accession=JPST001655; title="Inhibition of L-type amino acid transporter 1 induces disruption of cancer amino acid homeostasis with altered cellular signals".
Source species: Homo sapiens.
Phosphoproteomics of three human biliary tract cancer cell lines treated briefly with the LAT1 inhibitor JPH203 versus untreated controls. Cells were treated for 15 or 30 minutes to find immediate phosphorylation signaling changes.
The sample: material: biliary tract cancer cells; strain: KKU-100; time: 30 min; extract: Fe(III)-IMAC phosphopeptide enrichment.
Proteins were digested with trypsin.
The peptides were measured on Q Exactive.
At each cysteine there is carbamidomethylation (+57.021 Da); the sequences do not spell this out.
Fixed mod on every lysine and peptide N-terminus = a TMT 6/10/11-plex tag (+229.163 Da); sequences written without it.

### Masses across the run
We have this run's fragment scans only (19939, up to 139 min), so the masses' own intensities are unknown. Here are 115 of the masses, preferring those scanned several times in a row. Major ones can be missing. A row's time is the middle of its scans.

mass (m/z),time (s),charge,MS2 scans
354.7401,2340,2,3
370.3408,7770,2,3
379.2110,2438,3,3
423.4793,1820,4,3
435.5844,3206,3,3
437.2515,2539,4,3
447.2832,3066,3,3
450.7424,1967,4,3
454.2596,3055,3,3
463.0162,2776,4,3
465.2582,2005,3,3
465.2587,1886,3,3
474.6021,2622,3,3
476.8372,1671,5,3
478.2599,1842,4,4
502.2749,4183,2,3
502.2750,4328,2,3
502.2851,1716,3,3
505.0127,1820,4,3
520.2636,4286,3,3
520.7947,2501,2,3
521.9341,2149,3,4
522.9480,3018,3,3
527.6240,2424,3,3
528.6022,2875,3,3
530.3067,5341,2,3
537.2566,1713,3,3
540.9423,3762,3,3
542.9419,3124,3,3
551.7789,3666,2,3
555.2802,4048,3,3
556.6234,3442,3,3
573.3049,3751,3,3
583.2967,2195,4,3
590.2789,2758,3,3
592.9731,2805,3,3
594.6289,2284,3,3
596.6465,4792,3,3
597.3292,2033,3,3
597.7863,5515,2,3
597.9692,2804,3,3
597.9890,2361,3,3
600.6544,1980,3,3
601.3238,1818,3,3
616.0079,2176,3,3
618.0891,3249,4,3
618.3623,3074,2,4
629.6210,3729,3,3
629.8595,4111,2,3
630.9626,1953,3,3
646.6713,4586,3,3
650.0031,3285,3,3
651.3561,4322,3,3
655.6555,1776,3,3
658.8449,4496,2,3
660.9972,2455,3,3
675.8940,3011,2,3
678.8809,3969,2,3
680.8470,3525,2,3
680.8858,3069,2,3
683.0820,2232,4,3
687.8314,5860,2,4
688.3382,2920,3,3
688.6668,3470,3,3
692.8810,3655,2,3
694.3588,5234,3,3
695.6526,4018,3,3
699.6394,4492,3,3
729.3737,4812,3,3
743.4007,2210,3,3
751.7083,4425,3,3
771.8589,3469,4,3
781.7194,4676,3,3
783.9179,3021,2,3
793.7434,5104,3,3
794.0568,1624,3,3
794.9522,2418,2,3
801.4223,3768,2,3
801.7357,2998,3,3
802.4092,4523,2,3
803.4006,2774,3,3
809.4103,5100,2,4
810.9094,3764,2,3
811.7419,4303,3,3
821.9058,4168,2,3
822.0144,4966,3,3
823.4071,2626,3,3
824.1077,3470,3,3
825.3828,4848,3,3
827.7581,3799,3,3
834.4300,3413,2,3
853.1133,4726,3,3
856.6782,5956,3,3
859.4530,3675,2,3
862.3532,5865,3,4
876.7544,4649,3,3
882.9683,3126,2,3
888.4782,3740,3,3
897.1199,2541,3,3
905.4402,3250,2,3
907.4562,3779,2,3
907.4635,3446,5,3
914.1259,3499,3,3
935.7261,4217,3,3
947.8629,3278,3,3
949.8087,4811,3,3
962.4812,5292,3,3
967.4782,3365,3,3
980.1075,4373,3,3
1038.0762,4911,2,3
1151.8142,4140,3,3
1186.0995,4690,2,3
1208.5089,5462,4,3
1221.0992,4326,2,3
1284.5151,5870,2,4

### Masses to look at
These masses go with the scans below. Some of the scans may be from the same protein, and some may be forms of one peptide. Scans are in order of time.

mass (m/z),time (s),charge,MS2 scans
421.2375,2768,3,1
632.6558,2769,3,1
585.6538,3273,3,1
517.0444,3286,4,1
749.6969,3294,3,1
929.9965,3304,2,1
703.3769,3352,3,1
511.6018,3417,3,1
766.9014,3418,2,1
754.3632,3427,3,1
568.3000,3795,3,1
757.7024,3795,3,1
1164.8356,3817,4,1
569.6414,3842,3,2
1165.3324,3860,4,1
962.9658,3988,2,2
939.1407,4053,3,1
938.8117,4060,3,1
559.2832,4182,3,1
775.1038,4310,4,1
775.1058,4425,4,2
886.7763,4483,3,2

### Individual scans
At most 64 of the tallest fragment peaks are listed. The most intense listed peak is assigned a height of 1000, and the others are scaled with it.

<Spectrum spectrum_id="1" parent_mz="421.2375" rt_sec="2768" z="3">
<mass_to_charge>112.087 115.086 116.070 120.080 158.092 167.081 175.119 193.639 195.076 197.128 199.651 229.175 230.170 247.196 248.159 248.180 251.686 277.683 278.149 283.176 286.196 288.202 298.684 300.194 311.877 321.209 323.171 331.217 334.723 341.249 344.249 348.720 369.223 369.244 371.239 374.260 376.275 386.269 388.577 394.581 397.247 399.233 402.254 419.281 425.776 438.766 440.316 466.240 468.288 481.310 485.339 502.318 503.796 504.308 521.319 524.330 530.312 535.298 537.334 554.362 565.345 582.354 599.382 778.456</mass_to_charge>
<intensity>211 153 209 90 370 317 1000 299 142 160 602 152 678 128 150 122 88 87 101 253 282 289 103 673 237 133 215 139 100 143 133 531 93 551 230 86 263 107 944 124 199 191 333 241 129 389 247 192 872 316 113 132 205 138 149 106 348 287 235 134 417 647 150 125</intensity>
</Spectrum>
Best match: RVNPPT(ph)LR - very high, 99%
Peak annotations:
imm. R-NH3: 112.087
y1-NH3: 158.092
y1: 175.119
b1++: 193.639
intact tag: 230.170
y5-H3PO4++: 283.176
y2: 288.202
b3++: 300.194
b4++: 348.720
y3-H3PO4: 371.239
b1: 386.269
prec-H3PO4+++: 388.577
b5++: 397.247
b6-H3PO4++: 438.766
y4-H3PO4: 468.288
b2: 485.339
y5-H3PO4: 565.345
b3-NH3: 582.354
b3: 599.382
y7-H3PO4: 778.456

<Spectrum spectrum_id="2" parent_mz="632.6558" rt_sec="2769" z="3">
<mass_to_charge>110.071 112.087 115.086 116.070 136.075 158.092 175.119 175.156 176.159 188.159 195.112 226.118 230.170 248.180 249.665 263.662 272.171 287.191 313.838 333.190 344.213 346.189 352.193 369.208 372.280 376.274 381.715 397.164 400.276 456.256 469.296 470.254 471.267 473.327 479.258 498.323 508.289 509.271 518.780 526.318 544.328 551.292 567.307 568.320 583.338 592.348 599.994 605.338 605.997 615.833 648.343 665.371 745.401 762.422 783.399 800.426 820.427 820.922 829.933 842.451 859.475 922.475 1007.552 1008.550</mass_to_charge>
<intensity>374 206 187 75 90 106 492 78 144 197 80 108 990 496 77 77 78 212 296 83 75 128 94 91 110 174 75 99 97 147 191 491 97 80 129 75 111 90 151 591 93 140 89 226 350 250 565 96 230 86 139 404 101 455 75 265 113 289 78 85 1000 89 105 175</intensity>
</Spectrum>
Best match: GLS(ph)GPCRPPPPPQAR - very high, 99%
Peak annotations:
imm. R-NH3: 112.087
y1-NH3: 158.092
y1: 175.119
int(PP): 195.112
int(PQ): 226.118
intact tag: 230.170
b1: 287.191
y6++: 333.190
a2: 372.280
y7++: 381.715
b2: 400.276
b3-H3PO4: 469.296
b7-H3PO4++: 470.254
y4: 471.267
y9++: 508.289
b8-H3PO4++: 518.780
b4-H3PO4: 526.318
y5-NH3: 551.292
b9-H3PO4++: 567.307
y5: 568.320
prec-H3PO4+++: 599.994
b10-H3PO4++: 615.833
y6-NH3: 648.343
y6: 665.371
y7-NH3: 745.401
y7: 762.422
b6-H3PO4: 783.399
y8-NH3: 842.451
y8: 859.475

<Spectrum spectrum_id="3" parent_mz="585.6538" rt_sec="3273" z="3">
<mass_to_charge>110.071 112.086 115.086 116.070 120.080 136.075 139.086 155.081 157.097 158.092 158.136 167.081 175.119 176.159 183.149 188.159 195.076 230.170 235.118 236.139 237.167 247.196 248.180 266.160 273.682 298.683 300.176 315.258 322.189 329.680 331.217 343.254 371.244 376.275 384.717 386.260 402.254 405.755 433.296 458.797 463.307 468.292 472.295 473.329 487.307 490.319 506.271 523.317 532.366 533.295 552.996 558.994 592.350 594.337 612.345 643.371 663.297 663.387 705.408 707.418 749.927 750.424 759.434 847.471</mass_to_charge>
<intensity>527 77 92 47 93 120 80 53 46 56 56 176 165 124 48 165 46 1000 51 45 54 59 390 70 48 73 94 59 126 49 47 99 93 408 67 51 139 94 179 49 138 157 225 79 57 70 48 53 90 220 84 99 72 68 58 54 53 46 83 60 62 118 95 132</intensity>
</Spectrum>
Best match: LEIRS(ph)PSAESK - very high, 99%
Peak annotations:
imm. R-NH3: 112.086
intact tag: 230.170
a1: 315.258
b1: 343.254
b4++: 371.244
y1: 376.275
b5-H3PO4++: 405.755
y2: 463.307
b2: 472.295
prec-H3PO4+++: 552.996
y3: 592.350
y4: 663.387
y5: 750.424
y6: 847.471

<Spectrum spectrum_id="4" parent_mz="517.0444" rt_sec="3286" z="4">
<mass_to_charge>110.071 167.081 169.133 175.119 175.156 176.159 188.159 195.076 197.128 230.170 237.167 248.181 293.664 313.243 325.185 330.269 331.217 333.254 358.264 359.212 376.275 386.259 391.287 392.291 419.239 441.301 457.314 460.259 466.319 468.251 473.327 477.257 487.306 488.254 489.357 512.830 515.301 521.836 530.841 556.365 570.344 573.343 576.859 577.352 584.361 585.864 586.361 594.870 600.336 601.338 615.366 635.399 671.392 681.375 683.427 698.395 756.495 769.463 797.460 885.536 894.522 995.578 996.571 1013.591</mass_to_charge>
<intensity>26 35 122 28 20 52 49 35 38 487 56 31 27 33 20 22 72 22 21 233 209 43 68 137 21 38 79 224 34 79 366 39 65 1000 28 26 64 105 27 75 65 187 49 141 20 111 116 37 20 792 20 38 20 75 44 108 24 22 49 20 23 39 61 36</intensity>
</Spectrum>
Best match: EEIPVQEKT(ph)PK - very high, 99%
Peak annotations:
int(PV-CO): 169.133
int(PV): 197.128
intact tag: 230.170
y2++: 237.167
int(PVQ): 325.185
a1: 331.217
y1-H2O: 358.264
b1: 359.212
y1: 376.275
y4-H3PO4++: 457.314
a2: 460.259
y2: 473.327
int(EK): 487.306
b2: 488.254
y5-H3PO4++: 521.836
y3-H3PO4: 556.365
a3: 573.343
y6-H3PO4++: 585.864
y6-H3PO4++ M+1: 586.361
b3: 601.338
int(QEK): 615.366
y7-H3PO4++: 635.399
b4: 698.395
a5: 769.463
b5: 797.460

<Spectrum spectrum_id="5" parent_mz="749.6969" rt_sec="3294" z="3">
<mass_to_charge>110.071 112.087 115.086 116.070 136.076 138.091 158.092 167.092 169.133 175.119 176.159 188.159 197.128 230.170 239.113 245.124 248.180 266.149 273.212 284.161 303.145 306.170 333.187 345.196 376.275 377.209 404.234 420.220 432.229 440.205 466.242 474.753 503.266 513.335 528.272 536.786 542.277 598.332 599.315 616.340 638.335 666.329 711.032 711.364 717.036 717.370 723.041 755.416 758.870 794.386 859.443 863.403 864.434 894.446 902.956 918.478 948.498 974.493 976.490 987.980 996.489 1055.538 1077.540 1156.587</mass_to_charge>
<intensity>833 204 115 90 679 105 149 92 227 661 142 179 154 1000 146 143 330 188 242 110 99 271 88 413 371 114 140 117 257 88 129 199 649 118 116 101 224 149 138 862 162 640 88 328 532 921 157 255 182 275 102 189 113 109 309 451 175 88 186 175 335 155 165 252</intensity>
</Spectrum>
Best match: DSAYQS(ph)ITHYRPVSASR - high, 95%
Peak annotations:
imm. H: 110.071
imm. R-NH3: 112.087
imm. Y: 136.076
y1-NH3: 158.092
int(PV-CO): 169.133
y1: 175.119
int(PV): 197.128
intact tag: 230.170
int(TH): 239.113
y2-NH3: 245.124
int(PVS-H2O): 266.149
int(PVS): 284.161
y3: 333.187
b1: 345.196
a2: 404.234
y4: 420.220
b2: 432.229
b3: 503.266
y9-NH3++: 528.272
y9++: 536.786
y6-H2O: 598.332
y6-NH3: 599.315
y6: 616.340
a4: 638.335
b4: 666.329
prec-H3PO4+++: 717.036
prec-H3PO4+++ M+1: 717.370
y7-NH3: 755.416
b5: 794.386
y15-H3PO4++: 859.443
b6-H3PO4: 863.403
y16-H3PO4++: 902.956
y8-NH3: 918.478
b7-H3PO4: 976.490
y9-NH3: 1055.538
b8-H3PO4: 1077.540
y10-NH3: 1156.587

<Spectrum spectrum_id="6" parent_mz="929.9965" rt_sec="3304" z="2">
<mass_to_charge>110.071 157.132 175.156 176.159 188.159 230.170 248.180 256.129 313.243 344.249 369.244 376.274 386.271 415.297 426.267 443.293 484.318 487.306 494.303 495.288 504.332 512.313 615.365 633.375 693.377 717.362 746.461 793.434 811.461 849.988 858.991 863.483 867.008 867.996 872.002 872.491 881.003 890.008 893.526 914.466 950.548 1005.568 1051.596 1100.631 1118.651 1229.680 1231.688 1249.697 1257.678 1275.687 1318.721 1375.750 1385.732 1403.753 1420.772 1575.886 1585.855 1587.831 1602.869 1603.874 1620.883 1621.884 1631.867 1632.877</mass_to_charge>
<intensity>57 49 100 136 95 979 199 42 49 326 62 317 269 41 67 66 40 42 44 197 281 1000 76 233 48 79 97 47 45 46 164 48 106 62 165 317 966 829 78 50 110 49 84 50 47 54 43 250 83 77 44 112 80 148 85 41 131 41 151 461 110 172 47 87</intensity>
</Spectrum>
Best match: RGS(ph)PTTGFIEQK - very high, 98%
Peak annotations:
intact tag: 230.170
y1: 376.274
b1: 386.271
a2: 415.297
b2-NH3: 426.267
b2: 443.293
y2-NH3: 487.306
y2: 504.332
b3-H3PO4: 512.313
y3-H2O: 615.365
y3: 633.375
b11-H3PO4++: 693.377
y4: 746.461
b6-H3PO4: 811.461
prec-H3PO4++: 881.003
y5: 893.526
y6: 950.548
y7: 1051.596
y9-H2O: 1231.688
y9: 1249.697
b10-H3PO4: 1257.678
y10-H3PO4: 1318.721
y11-H3PO4: 1375.750
b11-H3PO4: 1385.732

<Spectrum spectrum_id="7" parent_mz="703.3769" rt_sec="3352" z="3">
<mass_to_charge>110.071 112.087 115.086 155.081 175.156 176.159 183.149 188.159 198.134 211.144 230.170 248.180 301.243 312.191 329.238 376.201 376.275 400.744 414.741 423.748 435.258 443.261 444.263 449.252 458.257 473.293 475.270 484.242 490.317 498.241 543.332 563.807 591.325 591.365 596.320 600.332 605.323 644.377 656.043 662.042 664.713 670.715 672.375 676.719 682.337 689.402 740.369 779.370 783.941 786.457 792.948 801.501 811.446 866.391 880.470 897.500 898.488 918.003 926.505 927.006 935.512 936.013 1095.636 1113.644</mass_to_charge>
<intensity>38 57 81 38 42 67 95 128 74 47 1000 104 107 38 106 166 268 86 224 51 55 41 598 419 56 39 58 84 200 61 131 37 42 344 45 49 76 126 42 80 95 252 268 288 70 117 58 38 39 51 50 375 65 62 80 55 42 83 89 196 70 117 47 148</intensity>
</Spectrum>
Best match: VDVERS(ph)PGGTPLTNK - high, 90%; alternatively VDVERSPGGT(ph)PLTNK - very low, 5%
Peak annotations for the leading candidate:
imm. R-NH3: 112.087
int(PG): 155.081
int(PL-CO): 183.149
int(PL): 211.144
intact tag: 230.170
a1: 301.243
int(TPL): 312.191
b1: 329.238
y1: 376.275
b5++: 414.741
y6-NH3++: 443.261
b2: 444.263
b6-H3PO4++: 449.252
y2-NH3: 473.293
y2: 490.317
b6++: 498.241
b3: 543.332
y3: 591.365
b10-H3PO4++: 605.323
a4: 644.377
prec-H3PO4+++: 670.715
b4: 672.375
y13-H3PO4++: 783.941
y5: 801.501
b5-NH3: 811.446
b6-H3PO4: 897.500
y9-H2O: 1095.636
y9: 1113.644

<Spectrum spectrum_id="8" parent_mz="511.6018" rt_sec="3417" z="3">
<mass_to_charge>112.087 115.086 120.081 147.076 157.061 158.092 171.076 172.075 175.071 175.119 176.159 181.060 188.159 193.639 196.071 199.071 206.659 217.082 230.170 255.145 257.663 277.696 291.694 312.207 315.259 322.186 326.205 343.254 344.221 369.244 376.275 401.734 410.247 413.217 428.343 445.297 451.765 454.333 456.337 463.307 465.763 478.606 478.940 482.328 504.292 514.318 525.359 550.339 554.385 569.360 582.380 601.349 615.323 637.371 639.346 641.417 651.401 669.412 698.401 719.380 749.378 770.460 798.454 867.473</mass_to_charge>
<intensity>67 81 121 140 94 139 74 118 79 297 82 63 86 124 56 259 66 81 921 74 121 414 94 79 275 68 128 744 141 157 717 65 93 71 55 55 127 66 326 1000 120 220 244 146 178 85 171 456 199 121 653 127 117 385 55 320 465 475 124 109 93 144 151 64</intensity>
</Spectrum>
Best match: LLS(ph)GSESSSK - high, 95%
Peak annotations:
int(SS-CO): 147.076
int(SS-H2O): 157.061
int(SS): 175.071
int(SE-H2O): 199.071
int(SE): 217.082
intact tag: 230.170
a1: 315.259
b1: 343.254
y1: 376.275
a2: 428.343
y2-H2O: 445.297
b2: 456.337
y2: 463.307
prec-H3PO4+++: 478.940
b3-H3PO4: 525.359
y3: 550.339
b4-H3PO4: 582.380
y4: 637.371
b5-H3PO4: 669.412
b5-H2O: 749.378
b6-H3PO4: 798.454

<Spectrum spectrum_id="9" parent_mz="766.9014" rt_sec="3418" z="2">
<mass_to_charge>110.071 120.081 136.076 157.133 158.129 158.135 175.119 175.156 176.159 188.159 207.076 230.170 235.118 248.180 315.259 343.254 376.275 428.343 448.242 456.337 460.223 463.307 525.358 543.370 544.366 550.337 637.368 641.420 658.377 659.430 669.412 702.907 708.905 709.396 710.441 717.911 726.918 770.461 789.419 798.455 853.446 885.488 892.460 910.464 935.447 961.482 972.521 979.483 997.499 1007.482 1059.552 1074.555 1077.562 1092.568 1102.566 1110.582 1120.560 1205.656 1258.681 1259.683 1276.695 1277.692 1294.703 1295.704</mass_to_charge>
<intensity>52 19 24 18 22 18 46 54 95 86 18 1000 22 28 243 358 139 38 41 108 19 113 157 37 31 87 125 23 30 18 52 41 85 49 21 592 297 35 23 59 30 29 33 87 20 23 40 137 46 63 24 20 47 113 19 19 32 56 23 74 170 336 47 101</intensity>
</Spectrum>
Same neutral mass as scan 8, in a different charge state and at about the same time. The peaks in common include that scan's b1, b2, y1, y2, y3 and y4.
Best match: LLS(ph)GSESSSK - very high, 98%
Peak annotations:
intact tag: 230.170
a1: 315.259
b1: 343.254
y1: 376.275
a2: 428.343
b2: 456.337
y2: 463.307
b3-H3PO4: 525.358
y3: 550.337
y4: 637.368
b5-H3PO4: 669.412
prec-H3PO4++: 717.911
b6-H3PO4: 798.455
y6: 853.446
b7-H3PO4: 885.488
y7-H2O: 892.460
y7: 910.464
b8-H3PO4: 972.521
y8-H3PO4: 979.483
b9-H3PO4: 1059.552
y9-H3PO4: 1092.568

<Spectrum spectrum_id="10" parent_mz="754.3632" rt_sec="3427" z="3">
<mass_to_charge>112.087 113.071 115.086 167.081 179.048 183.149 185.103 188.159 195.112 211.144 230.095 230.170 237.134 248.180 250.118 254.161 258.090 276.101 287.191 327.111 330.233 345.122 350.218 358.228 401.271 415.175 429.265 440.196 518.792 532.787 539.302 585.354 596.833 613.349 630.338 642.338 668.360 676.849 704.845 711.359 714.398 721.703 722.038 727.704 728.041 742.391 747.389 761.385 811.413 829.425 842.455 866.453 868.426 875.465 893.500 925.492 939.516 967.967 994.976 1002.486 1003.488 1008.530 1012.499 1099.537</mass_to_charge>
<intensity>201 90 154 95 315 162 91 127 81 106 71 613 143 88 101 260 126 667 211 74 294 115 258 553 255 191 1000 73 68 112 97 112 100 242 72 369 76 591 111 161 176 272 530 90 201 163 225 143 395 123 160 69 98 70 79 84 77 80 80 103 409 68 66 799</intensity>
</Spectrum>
Best match: GAAPSES(ph)PRPCSLPIRPC - very high, 99%
Peak annotations:
imm. R-NH3: 112.087
y1: 179.048
int(LP-CO): 183.149
int(LP): 211.144
intact tag: 230.170
int(PR): 254.161
y2-H2O: 258.090
y2: 276.101
b1: 287.191
int(PCS-H2O): 327.111
a2: 330.233
int(PCS): 345.122
b2: 358.228
a3: 401.271
y3-NH3: 415.175
b3: 429.265
b9-H3PO4++: 532.787
a5: 585.354
b5: 613.349
y5: 642.338
y11++: 676.849
b12-H3PO4++: 704.845
y12-H3PO4++: 711.359
a6: 714.398
prec-H3PO4+++: 721.703
prec-H3PO4+++ M+1: 722.038
b6: 742.391
b13-H3PO4++: 761.385
b7-H3PO4: 811.413
y7: 842.455
b15-H3PO4++: 866.453
y8: 1002.486
y9: 1099.537

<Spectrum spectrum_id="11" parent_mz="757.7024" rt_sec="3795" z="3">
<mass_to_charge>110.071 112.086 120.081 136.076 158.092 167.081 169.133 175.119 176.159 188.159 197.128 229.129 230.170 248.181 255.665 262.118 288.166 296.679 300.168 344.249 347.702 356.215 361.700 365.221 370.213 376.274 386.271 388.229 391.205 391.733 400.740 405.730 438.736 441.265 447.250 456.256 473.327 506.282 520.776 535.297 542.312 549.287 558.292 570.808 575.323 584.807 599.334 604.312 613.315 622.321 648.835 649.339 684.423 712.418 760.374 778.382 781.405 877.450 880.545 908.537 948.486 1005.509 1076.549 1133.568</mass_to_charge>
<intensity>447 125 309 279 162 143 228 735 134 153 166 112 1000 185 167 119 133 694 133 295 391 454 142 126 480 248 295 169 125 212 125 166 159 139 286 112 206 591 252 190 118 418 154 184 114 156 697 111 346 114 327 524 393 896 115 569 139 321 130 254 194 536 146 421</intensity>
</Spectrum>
Best match: RHS(ph)FATEGAGAVENFAAAR - very high, 99%
Peak annotations:
imm. H: 110.071
imm. R-NH3: 112.086
imm. F: 120.081
y1-NH3: 158.092
y1: 175.119
y2-NH3: 229.129
intact tag: 230.170
int(NF): 262.118
b3-H3PO4++: 296.679
y3-NH3: 300.168
b4-H3PO4++: 370.213
b1: 386.271
y4: 388.229
b5-H3PO4++: 405.730
b6-H3PO4++: 456.256
b7-H3PO4++: 520.776
y5: 535.297
b8-H3PO4++: 549.287
b9-H3PO4++: 584.807
b10-H3PO4++: 613.315
b11-H3PO4++: 648.835
y6: 649.339
y7-H2O: 760.374
y7: 778.382
y8: 877.450
y9: 948.486
y10: 1005.509
y11: 1076.549
y12: 1133.568

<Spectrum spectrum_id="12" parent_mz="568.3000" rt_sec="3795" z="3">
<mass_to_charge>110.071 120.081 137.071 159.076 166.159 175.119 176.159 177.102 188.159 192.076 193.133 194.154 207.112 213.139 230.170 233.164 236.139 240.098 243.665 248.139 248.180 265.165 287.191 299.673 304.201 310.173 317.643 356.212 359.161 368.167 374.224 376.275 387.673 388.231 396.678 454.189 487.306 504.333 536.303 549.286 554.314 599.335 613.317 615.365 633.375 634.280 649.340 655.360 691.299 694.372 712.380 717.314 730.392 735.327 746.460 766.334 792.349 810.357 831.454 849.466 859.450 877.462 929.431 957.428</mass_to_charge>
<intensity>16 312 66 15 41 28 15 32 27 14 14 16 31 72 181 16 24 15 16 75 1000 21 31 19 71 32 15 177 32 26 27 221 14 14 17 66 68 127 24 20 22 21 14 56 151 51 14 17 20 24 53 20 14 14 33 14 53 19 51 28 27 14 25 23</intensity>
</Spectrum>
Relative to scan 6, this peptide measures about 156.10 Da lighter. Shared peaks include that scan's y1, y2, y3 and y4. Moved by the same mass: scan 6's b2 to 287.191 (b1 here).
Best match: GS(ph)PTTGFIEQK - very high, 98%
Peak annotations:
imm. F: 120.081
intact tag: 230.170
b1: 287.191
b2-H3PO4: 356.212
y1: 376.275
b2: 454.189
y2-NH3: 487.306
y2: 504.333
b4-H3PO4: 554.314
y3-H2O: 615.365
y3: 633.375
b4-H2O: 634.280
b5-H3PO4: 655.360
b6-H3PO4: 712.380
b5-H2O: 735.327
y4: 746.460
b6-H2O: 792.349
b6: 810.357
b7-H3PO4: 859.450
a7: 929.431
b7: 957.428

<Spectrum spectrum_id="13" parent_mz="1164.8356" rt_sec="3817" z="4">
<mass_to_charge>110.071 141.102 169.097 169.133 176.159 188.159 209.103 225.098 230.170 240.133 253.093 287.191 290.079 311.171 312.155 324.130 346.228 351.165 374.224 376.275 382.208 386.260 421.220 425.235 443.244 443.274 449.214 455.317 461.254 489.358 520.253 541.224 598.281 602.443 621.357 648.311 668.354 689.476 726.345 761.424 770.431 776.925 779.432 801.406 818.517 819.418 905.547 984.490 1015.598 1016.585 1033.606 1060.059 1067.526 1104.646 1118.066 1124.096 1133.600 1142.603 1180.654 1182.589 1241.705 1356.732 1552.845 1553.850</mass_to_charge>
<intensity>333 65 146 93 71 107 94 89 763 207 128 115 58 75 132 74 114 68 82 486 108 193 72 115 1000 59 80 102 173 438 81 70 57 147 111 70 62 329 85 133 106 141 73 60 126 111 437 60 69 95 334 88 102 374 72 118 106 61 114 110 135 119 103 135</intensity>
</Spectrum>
Best match: GSS(ph)PQNTTTPKPSVEGQQPAAAAACEPVDHAQSESILK - low, 55%; alternatively GSSPQNT(ph)TTPKPSVEGQQPAAAAACEPVDHAQSESILK - very low, 20%; alternatively GSSPQNTTT(ph)PKPSVEGQQPAAAAACEPVDHAQSESILK - very low, 15%; alternatively GSSPQNTT(ph)TPKPSVEGQQPAAAAACEPVDHAQSESILK - very low, 10%
Peak annotations for the leading candidate:
imm. H: 110.071
int(PA-CO): 141.102
int(PA): 169.097
int(HA): 209.103
int(DH-CO): 225.098
intact tag: 230.170
int(PAA): 240.133
int(DH): 253.093
b1: 287.191
int(CE): 290.079
int(PAAA): 311.171
int(PVD): 312.155
int(DHA): 324.130
a2: 346.228
b2: 374.224
y1: 376.275
int(PAAAA): 382.208
b3-H3PO4: 443.244
int(PVDH): 449.214
int(PK): 455.317
y2: 489.358
int(PVDHA): 520.253
b3: 541.224
int(PSVEGQ): 598.281
y3: 602.443
y9++: 621.357
int(PVDHAQ): 648.311
b5-H3PO4: 668.354
y4: 689.476
b11-H3PO4++: 770.431
y12++: 776.925
y5: 818.517
b11++: 819.418
y6: 905.547
b8-H3PO4: 984.490
y7-H2O: 1015.598
y7-NH3: 1016.585
y7: 1033.606
y8: 1104.646
b10-H3PO4: 1182.589
y9: 1241.705
y10: 1356.732
y12: 1552.845
y12 M+1: 1553.850

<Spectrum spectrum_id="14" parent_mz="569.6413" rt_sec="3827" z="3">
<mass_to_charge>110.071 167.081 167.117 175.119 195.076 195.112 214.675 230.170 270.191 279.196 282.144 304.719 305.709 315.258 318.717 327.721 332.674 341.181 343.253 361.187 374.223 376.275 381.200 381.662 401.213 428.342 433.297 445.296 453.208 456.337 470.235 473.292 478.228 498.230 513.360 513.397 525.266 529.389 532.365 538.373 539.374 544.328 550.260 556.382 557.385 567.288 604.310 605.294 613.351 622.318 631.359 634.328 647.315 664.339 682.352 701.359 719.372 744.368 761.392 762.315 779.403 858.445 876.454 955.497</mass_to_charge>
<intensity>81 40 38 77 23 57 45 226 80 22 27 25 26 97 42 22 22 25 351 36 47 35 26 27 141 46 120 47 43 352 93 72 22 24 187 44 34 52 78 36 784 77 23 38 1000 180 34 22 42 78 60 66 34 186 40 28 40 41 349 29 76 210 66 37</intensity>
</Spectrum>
Best match: LITPPPPPPS(ph)PER - very high, 99%
Peak annotations:
int(PP-CO): 167.117
y1: 175.119
int(PP): 195.112
intact tag: 230.170
a1: 315.258
y6-H3PO4++: 332.674
b1: 343.253
y7-H3PO4++: 381.200
y6++: 381.662
y3: 401.213
a2: 428.342
b2: 456.337
y4-H3PO4: 470.235
a3: 529.389
b3-H2O: 539.374
b3: 557.385
y5-H3PO4: 567.288
y6-H3PO4: 664.339
y7-H3PO4: 761.392
y6: 762.315
y8-H3PO4: 858.445
y9-H3PO4: 955.497

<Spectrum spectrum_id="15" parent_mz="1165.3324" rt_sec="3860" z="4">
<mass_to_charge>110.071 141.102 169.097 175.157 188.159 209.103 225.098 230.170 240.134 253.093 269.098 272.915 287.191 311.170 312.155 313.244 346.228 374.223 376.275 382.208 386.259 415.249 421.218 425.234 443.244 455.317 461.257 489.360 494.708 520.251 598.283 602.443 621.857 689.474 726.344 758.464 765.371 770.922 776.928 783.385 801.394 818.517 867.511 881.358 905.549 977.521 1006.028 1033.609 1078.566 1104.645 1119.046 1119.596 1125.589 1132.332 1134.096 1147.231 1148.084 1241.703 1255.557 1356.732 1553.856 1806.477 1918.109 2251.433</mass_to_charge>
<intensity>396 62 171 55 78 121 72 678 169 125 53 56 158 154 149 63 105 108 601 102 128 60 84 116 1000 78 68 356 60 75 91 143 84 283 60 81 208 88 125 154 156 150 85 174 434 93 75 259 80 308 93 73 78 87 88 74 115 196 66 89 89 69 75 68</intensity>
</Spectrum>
Best match: GSSPQN(deam)T(ph)TTPKPSVEGQQPAAAAACEPVDHAQSESILK selected as M+1 - moderate, 80%; alternatively GSSPQ(deam)NT(ph)TTPKPSVEGQQPAAAAACEPVDHAQSESILK selected as M+1 - very low, 10%
Peak annotations for the leading candidate:
imm. H: 110.071
int(PA-CO): 141.102
int(PA): 169.097
int(HA): 209.103
int(DH-CO): 225.098
intact tag: 230.170
int(PAA): 240.134
int(DH): 253.093
b1: 287.191
int(PAAA): 311.170
int(PVD): 312.155
a2: 346.228
b2: 374.223
y1: 376.275
int(PAAAA): 382.208
b3-H2O: 443.244
int(PK): 455.317
b3: 461.257
y2: 489.360
int(PVDHA): 520.251
int(PSVEGQ): 598.283
y3: 602.443
y4: 689.474
b11-H3PO4++: 770.922
y12++: 776.928
b6-H2O: 783.385
b6: 801.394
y5: 818.517
int(PKPSVE): 867.511
y6: 905.549
y7: 1033.609
y8: 1104.645
y9: 1241.703
y10: 1356.732

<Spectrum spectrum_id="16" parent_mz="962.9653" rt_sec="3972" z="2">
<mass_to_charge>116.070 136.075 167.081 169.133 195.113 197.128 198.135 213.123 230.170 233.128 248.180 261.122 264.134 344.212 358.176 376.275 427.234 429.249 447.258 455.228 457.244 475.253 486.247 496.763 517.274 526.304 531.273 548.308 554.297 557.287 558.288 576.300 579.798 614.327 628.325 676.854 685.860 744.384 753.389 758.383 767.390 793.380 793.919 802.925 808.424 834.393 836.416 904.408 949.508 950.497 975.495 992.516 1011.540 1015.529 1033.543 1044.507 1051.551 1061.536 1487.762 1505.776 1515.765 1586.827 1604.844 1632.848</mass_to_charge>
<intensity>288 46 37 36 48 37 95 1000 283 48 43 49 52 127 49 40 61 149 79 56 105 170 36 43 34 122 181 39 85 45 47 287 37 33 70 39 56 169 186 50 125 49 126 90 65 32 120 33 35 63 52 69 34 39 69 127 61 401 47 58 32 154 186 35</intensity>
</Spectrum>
Best match: NMTPYRS(ph)PPPYVPP - very high, 99%
Peak annotations:
y1: 116.070
imm. Y: 136.075
int(VP-CO): 169.133
y2-H2O: 195.113
int(VP): 197.128
y2: 213.123
intact tag: 230.170
int(PY-CO): 233.128
int(PY): 261.122
b1: 344.212
int(PPY): 358.176
a2: 447.258
int(PPPY): 455.228
b2-H2O: 457.244
b2: 475.253
b7-H3PO4++: 531.273
a3: 548.308
int(PPPYV): 554.297
b3-H2O: 558.288
b3: 576.300
b8-H3PO4++: 579.798
b9-H3PO4++: 628.325
b10-H3PO4++: 676.854
b11-H3PO4++: 758.383
a5: 808.424
b5: 836.416
b6-NH3: 975.495
b6: 992.516
b7-H3PO4: 1061.536
b11-H3PO4: 1515.765

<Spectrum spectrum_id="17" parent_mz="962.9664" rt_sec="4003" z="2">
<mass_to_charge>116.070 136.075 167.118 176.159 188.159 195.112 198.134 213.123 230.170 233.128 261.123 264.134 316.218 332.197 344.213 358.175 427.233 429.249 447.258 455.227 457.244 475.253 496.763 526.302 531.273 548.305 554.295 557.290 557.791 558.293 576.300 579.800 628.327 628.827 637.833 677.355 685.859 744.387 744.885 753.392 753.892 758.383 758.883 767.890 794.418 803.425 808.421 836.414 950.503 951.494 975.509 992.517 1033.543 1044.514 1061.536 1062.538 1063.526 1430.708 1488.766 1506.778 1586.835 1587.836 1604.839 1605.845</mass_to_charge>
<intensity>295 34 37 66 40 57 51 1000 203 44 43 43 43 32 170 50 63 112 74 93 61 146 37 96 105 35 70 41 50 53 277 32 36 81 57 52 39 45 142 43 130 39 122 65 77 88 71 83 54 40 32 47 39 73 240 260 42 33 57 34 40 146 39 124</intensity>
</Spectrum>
The same precursor as scan 16. Shared peaks include that scan's b1, b2, b3, b5, b6, y1 and y2.
Best match: NMTPYRS(ph)PPPYVPP - very high, 99%
Peak annotations:
y1: 116.070
imm. Y: 136.075
y2-H2O: 195.112
y2: 213.123
intact tag: 230.170
int(PY-CO): 233.128
int(PY): 261.123
a1: 316.218
b1: 344.213
int(PPY): 358.175
a2: 447.258
int(PPPY): 455.227
b2-H2O: 457.244
b2: 475.253
b7-H3PO4++: 531.273
a3: 548.305
int(PPPYV): 554.295
b3-H2O: 558.293
b3: 576.300
b8-H3PO4++: 579.800
b9-H3PO4++: 628.327
b11-H3PO4++: 758.383
a5: 808.421
b5: 836.414
b6: 992.517
b7-H3PO4: 1061.536
b7-H3PO4 M+1: 1062.538

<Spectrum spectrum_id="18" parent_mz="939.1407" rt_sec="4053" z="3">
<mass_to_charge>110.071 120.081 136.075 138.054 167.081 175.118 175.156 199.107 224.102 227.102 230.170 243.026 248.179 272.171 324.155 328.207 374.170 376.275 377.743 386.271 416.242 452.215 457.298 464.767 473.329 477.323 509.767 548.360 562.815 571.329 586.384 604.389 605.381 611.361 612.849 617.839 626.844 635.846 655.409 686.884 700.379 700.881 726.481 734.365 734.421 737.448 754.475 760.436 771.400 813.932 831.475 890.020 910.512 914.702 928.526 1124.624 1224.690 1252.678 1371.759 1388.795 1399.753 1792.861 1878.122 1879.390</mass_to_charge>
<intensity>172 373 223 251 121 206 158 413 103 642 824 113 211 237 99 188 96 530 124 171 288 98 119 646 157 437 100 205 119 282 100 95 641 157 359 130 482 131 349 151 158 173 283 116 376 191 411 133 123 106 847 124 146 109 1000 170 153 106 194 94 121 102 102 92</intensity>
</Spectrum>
Best match: RTVS(ph)VPSEGQFPEYPPEGATK selected as M+1 - very high, 98%
Peak annotations:
imm. F: 120.081
imm. Y: 136.075
int(PE-CO): 199.107
int(PE): 227.102
intact tag: 230.170
int(PPE): 324.155
b4-H3PO4++: 328.207
int(FPE): 374.170
y1: 376.275
b5-H3PO4++: 377.743
b1: 386.271
y6++: 416.242
int(PPEGA): 452.215
y7++: 464.767
y2: 477.323
b7-H2O++: 509.767
y3: 548.360
b9-H3PO4++: 562.815
b3: 586.384
y4: 605.381
b10-H3PO4++: 626.844
b4-H3PO4: 655.409
b11-H3PO4++: 700.379
b11-H3PO4++ M+1: 700.881
y5: 734.421
b5-H3PO4: 754.475
y6: 831.475
y7-H2O: 910.512
y7: 928.526
b9-H3PO4: 1124.624
b10-H3PO4: 1252.678
b11-H3PO4: 1399.753

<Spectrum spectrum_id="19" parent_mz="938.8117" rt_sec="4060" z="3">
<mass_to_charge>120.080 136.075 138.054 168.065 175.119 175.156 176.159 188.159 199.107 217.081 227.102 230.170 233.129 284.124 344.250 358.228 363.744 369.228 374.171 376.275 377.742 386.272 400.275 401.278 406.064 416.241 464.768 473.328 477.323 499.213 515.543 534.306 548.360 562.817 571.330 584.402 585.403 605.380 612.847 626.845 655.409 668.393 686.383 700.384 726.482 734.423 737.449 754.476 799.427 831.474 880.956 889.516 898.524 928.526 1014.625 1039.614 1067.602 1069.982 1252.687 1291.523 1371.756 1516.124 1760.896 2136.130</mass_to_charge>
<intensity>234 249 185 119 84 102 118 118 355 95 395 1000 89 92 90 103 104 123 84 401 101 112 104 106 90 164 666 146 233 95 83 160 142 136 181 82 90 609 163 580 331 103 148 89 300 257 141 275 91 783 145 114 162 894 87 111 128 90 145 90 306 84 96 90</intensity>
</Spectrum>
Best match: RTVS(ph)VPSEGQFPEYPPEGATK - moderate, 80%; alternatively RT(ph)VSVPSEGQFPEYPPEGATK - very low, 15%
Peak annotations for the leading candidate:
imm. F: 120.080
imm. Y: 136.075
int(PE-CO): 199.107
int(SE): 217.081
int(PE): 227.102
intact tag: 230.170
int(PEG): 284.124
int(FPE): 374.171
y1: 376.275
b5-H3PO4++: 377.742
b1: 386.272
y6++: 416.241
y7++: 464.768
y2: 477.323
int(PSEGQ): 499.213
b8-H3PO4++: 534.306
y3: 548.360
b9-H3PO4++: 562.817
y4: 605.380
b10-H3PO4++: 626.845
b4-H3PO4: 655.409
b11-H3PO4++: 700.384
y5: 734.423
b5-H3PO4: 754.476
y6: 831.474
y7: 928.526
b8-H3PO4: 1067.602
b10-H3PO4: 1252.687

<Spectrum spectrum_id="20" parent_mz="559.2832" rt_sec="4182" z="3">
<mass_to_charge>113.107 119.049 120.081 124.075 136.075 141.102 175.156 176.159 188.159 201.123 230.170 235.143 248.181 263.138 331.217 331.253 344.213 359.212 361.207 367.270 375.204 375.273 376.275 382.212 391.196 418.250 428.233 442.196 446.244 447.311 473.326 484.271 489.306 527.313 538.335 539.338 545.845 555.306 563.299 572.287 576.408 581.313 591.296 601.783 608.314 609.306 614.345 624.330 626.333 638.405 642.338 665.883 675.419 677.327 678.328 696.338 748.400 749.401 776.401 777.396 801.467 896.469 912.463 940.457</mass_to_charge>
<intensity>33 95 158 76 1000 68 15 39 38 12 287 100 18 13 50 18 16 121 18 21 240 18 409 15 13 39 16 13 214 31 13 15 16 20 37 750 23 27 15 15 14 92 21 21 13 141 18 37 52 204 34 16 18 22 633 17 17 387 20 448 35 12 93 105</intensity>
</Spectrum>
Best match: ESYS(ph)VYVYK - very high, 98%
Peak annotations:
imm. Y: 136.075
intact tag: 230.170
int(VY-CO): 235.143
int(VY): 263.138
a1: 331.217
b1: 359.212
y1: 376.275
a2: 418.250
b2-H2O: 428.233
b2: 446.244
y2: 539.338
a3: 581.313
b3-H2O: 591.296
b3: 609.306
y3: 638.405
b4-H3PO4: 678.328
b5-H3PO4: 777.396
y4: 801.467
b6-H3PO4: 940.457

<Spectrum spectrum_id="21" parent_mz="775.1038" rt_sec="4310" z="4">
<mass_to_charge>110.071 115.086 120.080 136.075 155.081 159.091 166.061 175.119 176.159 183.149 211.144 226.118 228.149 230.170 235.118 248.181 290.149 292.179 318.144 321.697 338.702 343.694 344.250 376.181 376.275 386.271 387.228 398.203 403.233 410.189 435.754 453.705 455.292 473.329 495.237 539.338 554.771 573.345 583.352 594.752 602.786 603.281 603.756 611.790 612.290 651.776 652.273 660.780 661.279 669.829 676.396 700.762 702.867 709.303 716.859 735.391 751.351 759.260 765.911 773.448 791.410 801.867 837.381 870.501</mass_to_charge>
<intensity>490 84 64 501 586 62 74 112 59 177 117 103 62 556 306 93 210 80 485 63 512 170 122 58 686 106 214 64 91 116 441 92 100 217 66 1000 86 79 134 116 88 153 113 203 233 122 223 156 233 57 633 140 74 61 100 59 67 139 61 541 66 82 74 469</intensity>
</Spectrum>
Best match: RS(ph)QSS(ph)S(ph)QGDNPLAPGYLPPHYK - very low, 30%; alternatively RS(ph)QS(ph)SS(ph)QGDNPLAPGYLPPHYK - very low, 25%; alternatively RS(ph)QSS(ph)SQGDNPLAPGY(ph)LPPHYK - very low, 10%; alternatively RS(ph)QS(ph)SSQGDNPLAPGY(ph)LPPHYK - very low, 10%; alternatively something unlisted - very low, 25%
Peak annotations for the leading candidate:
imm. H: 110.071
imm. Y: 136.075
int(PG): 155.081
int(PL-CO): 183.149
int(PL): 211.144
int(APG): 226.118
b2-H3PO4++: 228.149
intact tag: 230.170
int(PH): 235.118
b3-H3PO4++: 292.179
int(PGY): 318.144
y3++: 338.702
y1: 376.275
b1: 386.271
y4++: 387.228
y5++: 435.754
b2-H3PO4: 455.292
int(PPHY): 495.237
y2: 539.338
b3-H3PO4: 583.352
y3: 676.396
y4: 773.448
b5-H3PO4: 837.381
y5: 870.501

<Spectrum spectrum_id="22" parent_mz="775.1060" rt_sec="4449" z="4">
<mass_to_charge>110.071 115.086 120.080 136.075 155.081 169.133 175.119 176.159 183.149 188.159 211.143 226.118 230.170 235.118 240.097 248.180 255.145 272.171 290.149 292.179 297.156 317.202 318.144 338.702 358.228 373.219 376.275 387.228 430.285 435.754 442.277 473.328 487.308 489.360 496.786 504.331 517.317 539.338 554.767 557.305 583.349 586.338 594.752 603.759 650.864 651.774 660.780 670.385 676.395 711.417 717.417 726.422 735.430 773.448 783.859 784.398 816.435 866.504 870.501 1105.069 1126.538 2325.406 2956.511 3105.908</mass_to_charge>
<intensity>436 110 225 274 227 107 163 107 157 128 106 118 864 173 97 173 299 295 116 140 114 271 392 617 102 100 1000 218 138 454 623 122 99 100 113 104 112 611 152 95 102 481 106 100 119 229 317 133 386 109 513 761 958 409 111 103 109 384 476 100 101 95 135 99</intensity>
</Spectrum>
Best match: RS(ph)QSS(ph)S(ph)QGDNPLAPGYLPPHYK - moderate, 65%; alternatively RSQS(ph)S(ph)S(ph)QGDNPLAPGYLPPHYK - very low, 10%; alternatively something unlisted - very low, 25%
Peak annotations for the leading candidate:
imm. H: 110.071
imm. Y: 136.075
int(APG): 226.118
intact tag: 230.170
b3-H3PO4++: 292.179
int(PGY): 318.144
y3++: 338.702
y1: 376.275
y4++: 387.228
y5++: 435.754
y2: 539.338
b3-H3PO4: 583.349
y9++: 650.864
b4-H3PO4: 670.385
y3: 676.395
y4: 773.448
y5: 870.501

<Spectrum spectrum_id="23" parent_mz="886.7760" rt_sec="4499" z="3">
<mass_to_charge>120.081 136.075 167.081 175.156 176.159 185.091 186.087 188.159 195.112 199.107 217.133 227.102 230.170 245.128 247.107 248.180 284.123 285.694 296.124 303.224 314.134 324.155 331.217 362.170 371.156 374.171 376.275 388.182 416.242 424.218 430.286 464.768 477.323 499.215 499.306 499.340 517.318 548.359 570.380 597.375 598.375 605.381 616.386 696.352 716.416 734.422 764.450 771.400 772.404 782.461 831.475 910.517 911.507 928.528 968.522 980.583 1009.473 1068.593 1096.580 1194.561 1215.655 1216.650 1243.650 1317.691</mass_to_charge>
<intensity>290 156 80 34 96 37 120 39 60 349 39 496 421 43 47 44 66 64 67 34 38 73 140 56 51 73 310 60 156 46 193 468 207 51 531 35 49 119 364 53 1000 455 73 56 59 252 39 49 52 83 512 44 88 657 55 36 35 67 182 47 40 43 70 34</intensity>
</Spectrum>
Best match: TVSVPS(ph)EGQFPEYPPEGATK - low, 60%; alternatively TVS(ph)VPSEGQFPEYPPEGATK - very low, 35%
Peak annotations for the leading candidate:
imm. F: 120.081
imm. Y: 136.075
int(GQ): 186.087
int(PP): 195.112
int(PE-CO): 199.107
int(FP-CO): 217.133
int(PE): 227.102
intact tag: 230.170
int(FP): 245.128
int(PEG): 284.123
a1: 303.224
int(PPE): 324.155
b1: 331.217
int(FPE): 374.171
y1: 376.275
y6++: 416.242
b2: 430.286
y7++: 464.768
y2: 477.323
b3-H2O: 499.306
b3: 517.318
y3: 548.359
b4-H2O: 598.375
y4: 605.381
b4: 616.386
y5-H2O: 716.416
y5: 734.422
b6-H3PO4: 782.461
y6: 831.475
y7-H2O: 910.517
b7-H3PO4: 911.507
y7: 928.528
b8-H3PO4: 968.522
b7: 1009.473
b9-H3PO4: 1096.580
b9: 1194.561
b10-H3PO4: 1243.650
y10: 1317.691

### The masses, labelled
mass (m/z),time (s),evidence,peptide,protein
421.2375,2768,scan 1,RVNPPT(ph)LR,INF2
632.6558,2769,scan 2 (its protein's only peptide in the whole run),GLS(ph)GPCRPPPPPQAR,STK17A (rests on one peptide)
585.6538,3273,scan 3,LEIRS(ph)PSAESK,RAD51AP1
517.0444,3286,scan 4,EEIPVQEKT(ph)PK,RAD51AP1
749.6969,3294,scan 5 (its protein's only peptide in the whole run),DSAYQS(ph)ITHYRPVSASR,EMD (rests on one peptide)
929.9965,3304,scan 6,RGS(ph)PTTGFIEQK,FAM83H
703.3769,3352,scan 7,VDVERS(ph)PGGTPLTNK (site uncertain),PRR11
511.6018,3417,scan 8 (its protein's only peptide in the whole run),LLS(ph)GSESSSK,FAM133B (rests on one peptide)
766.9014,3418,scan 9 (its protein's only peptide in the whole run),LLS(ph)GSESSSK,FAM133B (rests on one peptide)
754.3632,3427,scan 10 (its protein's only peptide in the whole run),GAAPSES(ph)PRPCSLPIRPC,BCL2L12 (rests on one peptide)
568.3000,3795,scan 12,GS(ph)PTTGFIEQK,FAM83H
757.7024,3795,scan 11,RHS(ph)FATEGAGAVENFAAAR,FAM83H
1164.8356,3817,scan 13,GSS(ph)PQNTTTPKPSVEGQQPAAAAACEPVDHAQSESILK (site uncertain),INF2
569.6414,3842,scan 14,LITPPPPPPS(ph)PER,PRR11
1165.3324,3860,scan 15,GSSPQN(deam)T(ph)TTPKPSVEGQQPAAAAACEPVDHAQSESILK selected as M+1 (uncertain),INF2
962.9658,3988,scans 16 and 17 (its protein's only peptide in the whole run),NMTPYRS(ph)PPPYVPP,DAG1 (rests on one peptide)
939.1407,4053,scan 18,RTVS(ph)VPSEGQFPEYPPEGATK selected as M+1,RASAL2
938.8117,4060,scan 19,RTVS(ph)VPSEGQFPEYPPEGATK (site uncertain),RASAL2
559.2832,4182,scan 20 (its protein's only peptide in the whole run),ESYS(ph)VYVYK,H2BC5 (or a close relative) (rests on one peptide)
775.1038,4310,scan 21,RS(ph)QSS(ph)S(ph)QGDNPLAPGYLPPHYK (only a guess),"FAM83H, if the peptide is right"
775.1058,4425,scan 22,RS(ph)QSS(ph)S(ph)QGDNPLAPGYLPPHYK (uncertain),"FAM83H, if the peptide is right"
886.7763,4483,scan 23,TVSVPS(ph)EGQFPEYPPEGATK (site uncertain),RASAL2

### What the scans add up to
- Scans 1, 13 and 15: 2 peptides of Inverted formin-2 (INF2, Q27J81). These scans cover residues 370-407 and 556-563 of its 1249 residues.
- Scans 3 and 4: 2 peptides of RAD51-associated protein 1 (RAD51AP1, Q96B01). These scans cover residues 58-68 and 290-300 of its 352 residues.
- Scans 6, 11 and 12: 3 peptides of Protein FAM83H (FAM83H, Q6ZRV2). These scans cover residues 409-427 and 890-901 of its 1179 residues. Scans 21 and 22 may belong here too.
- Scans 7 and 14: 2 peptides of Proline-rich protein 11 (PRR11, Q96HE9). These scans cover residues 31-43 and 302-316 of its 360 residues.
- Scans 18, 19 and 23: 2 peptides of Isoform 2 of Ras GTPase-activating protein nGAP (RASAL2, Q9UJF2-2). These scans cover residues 131-151 of its 1280 residues.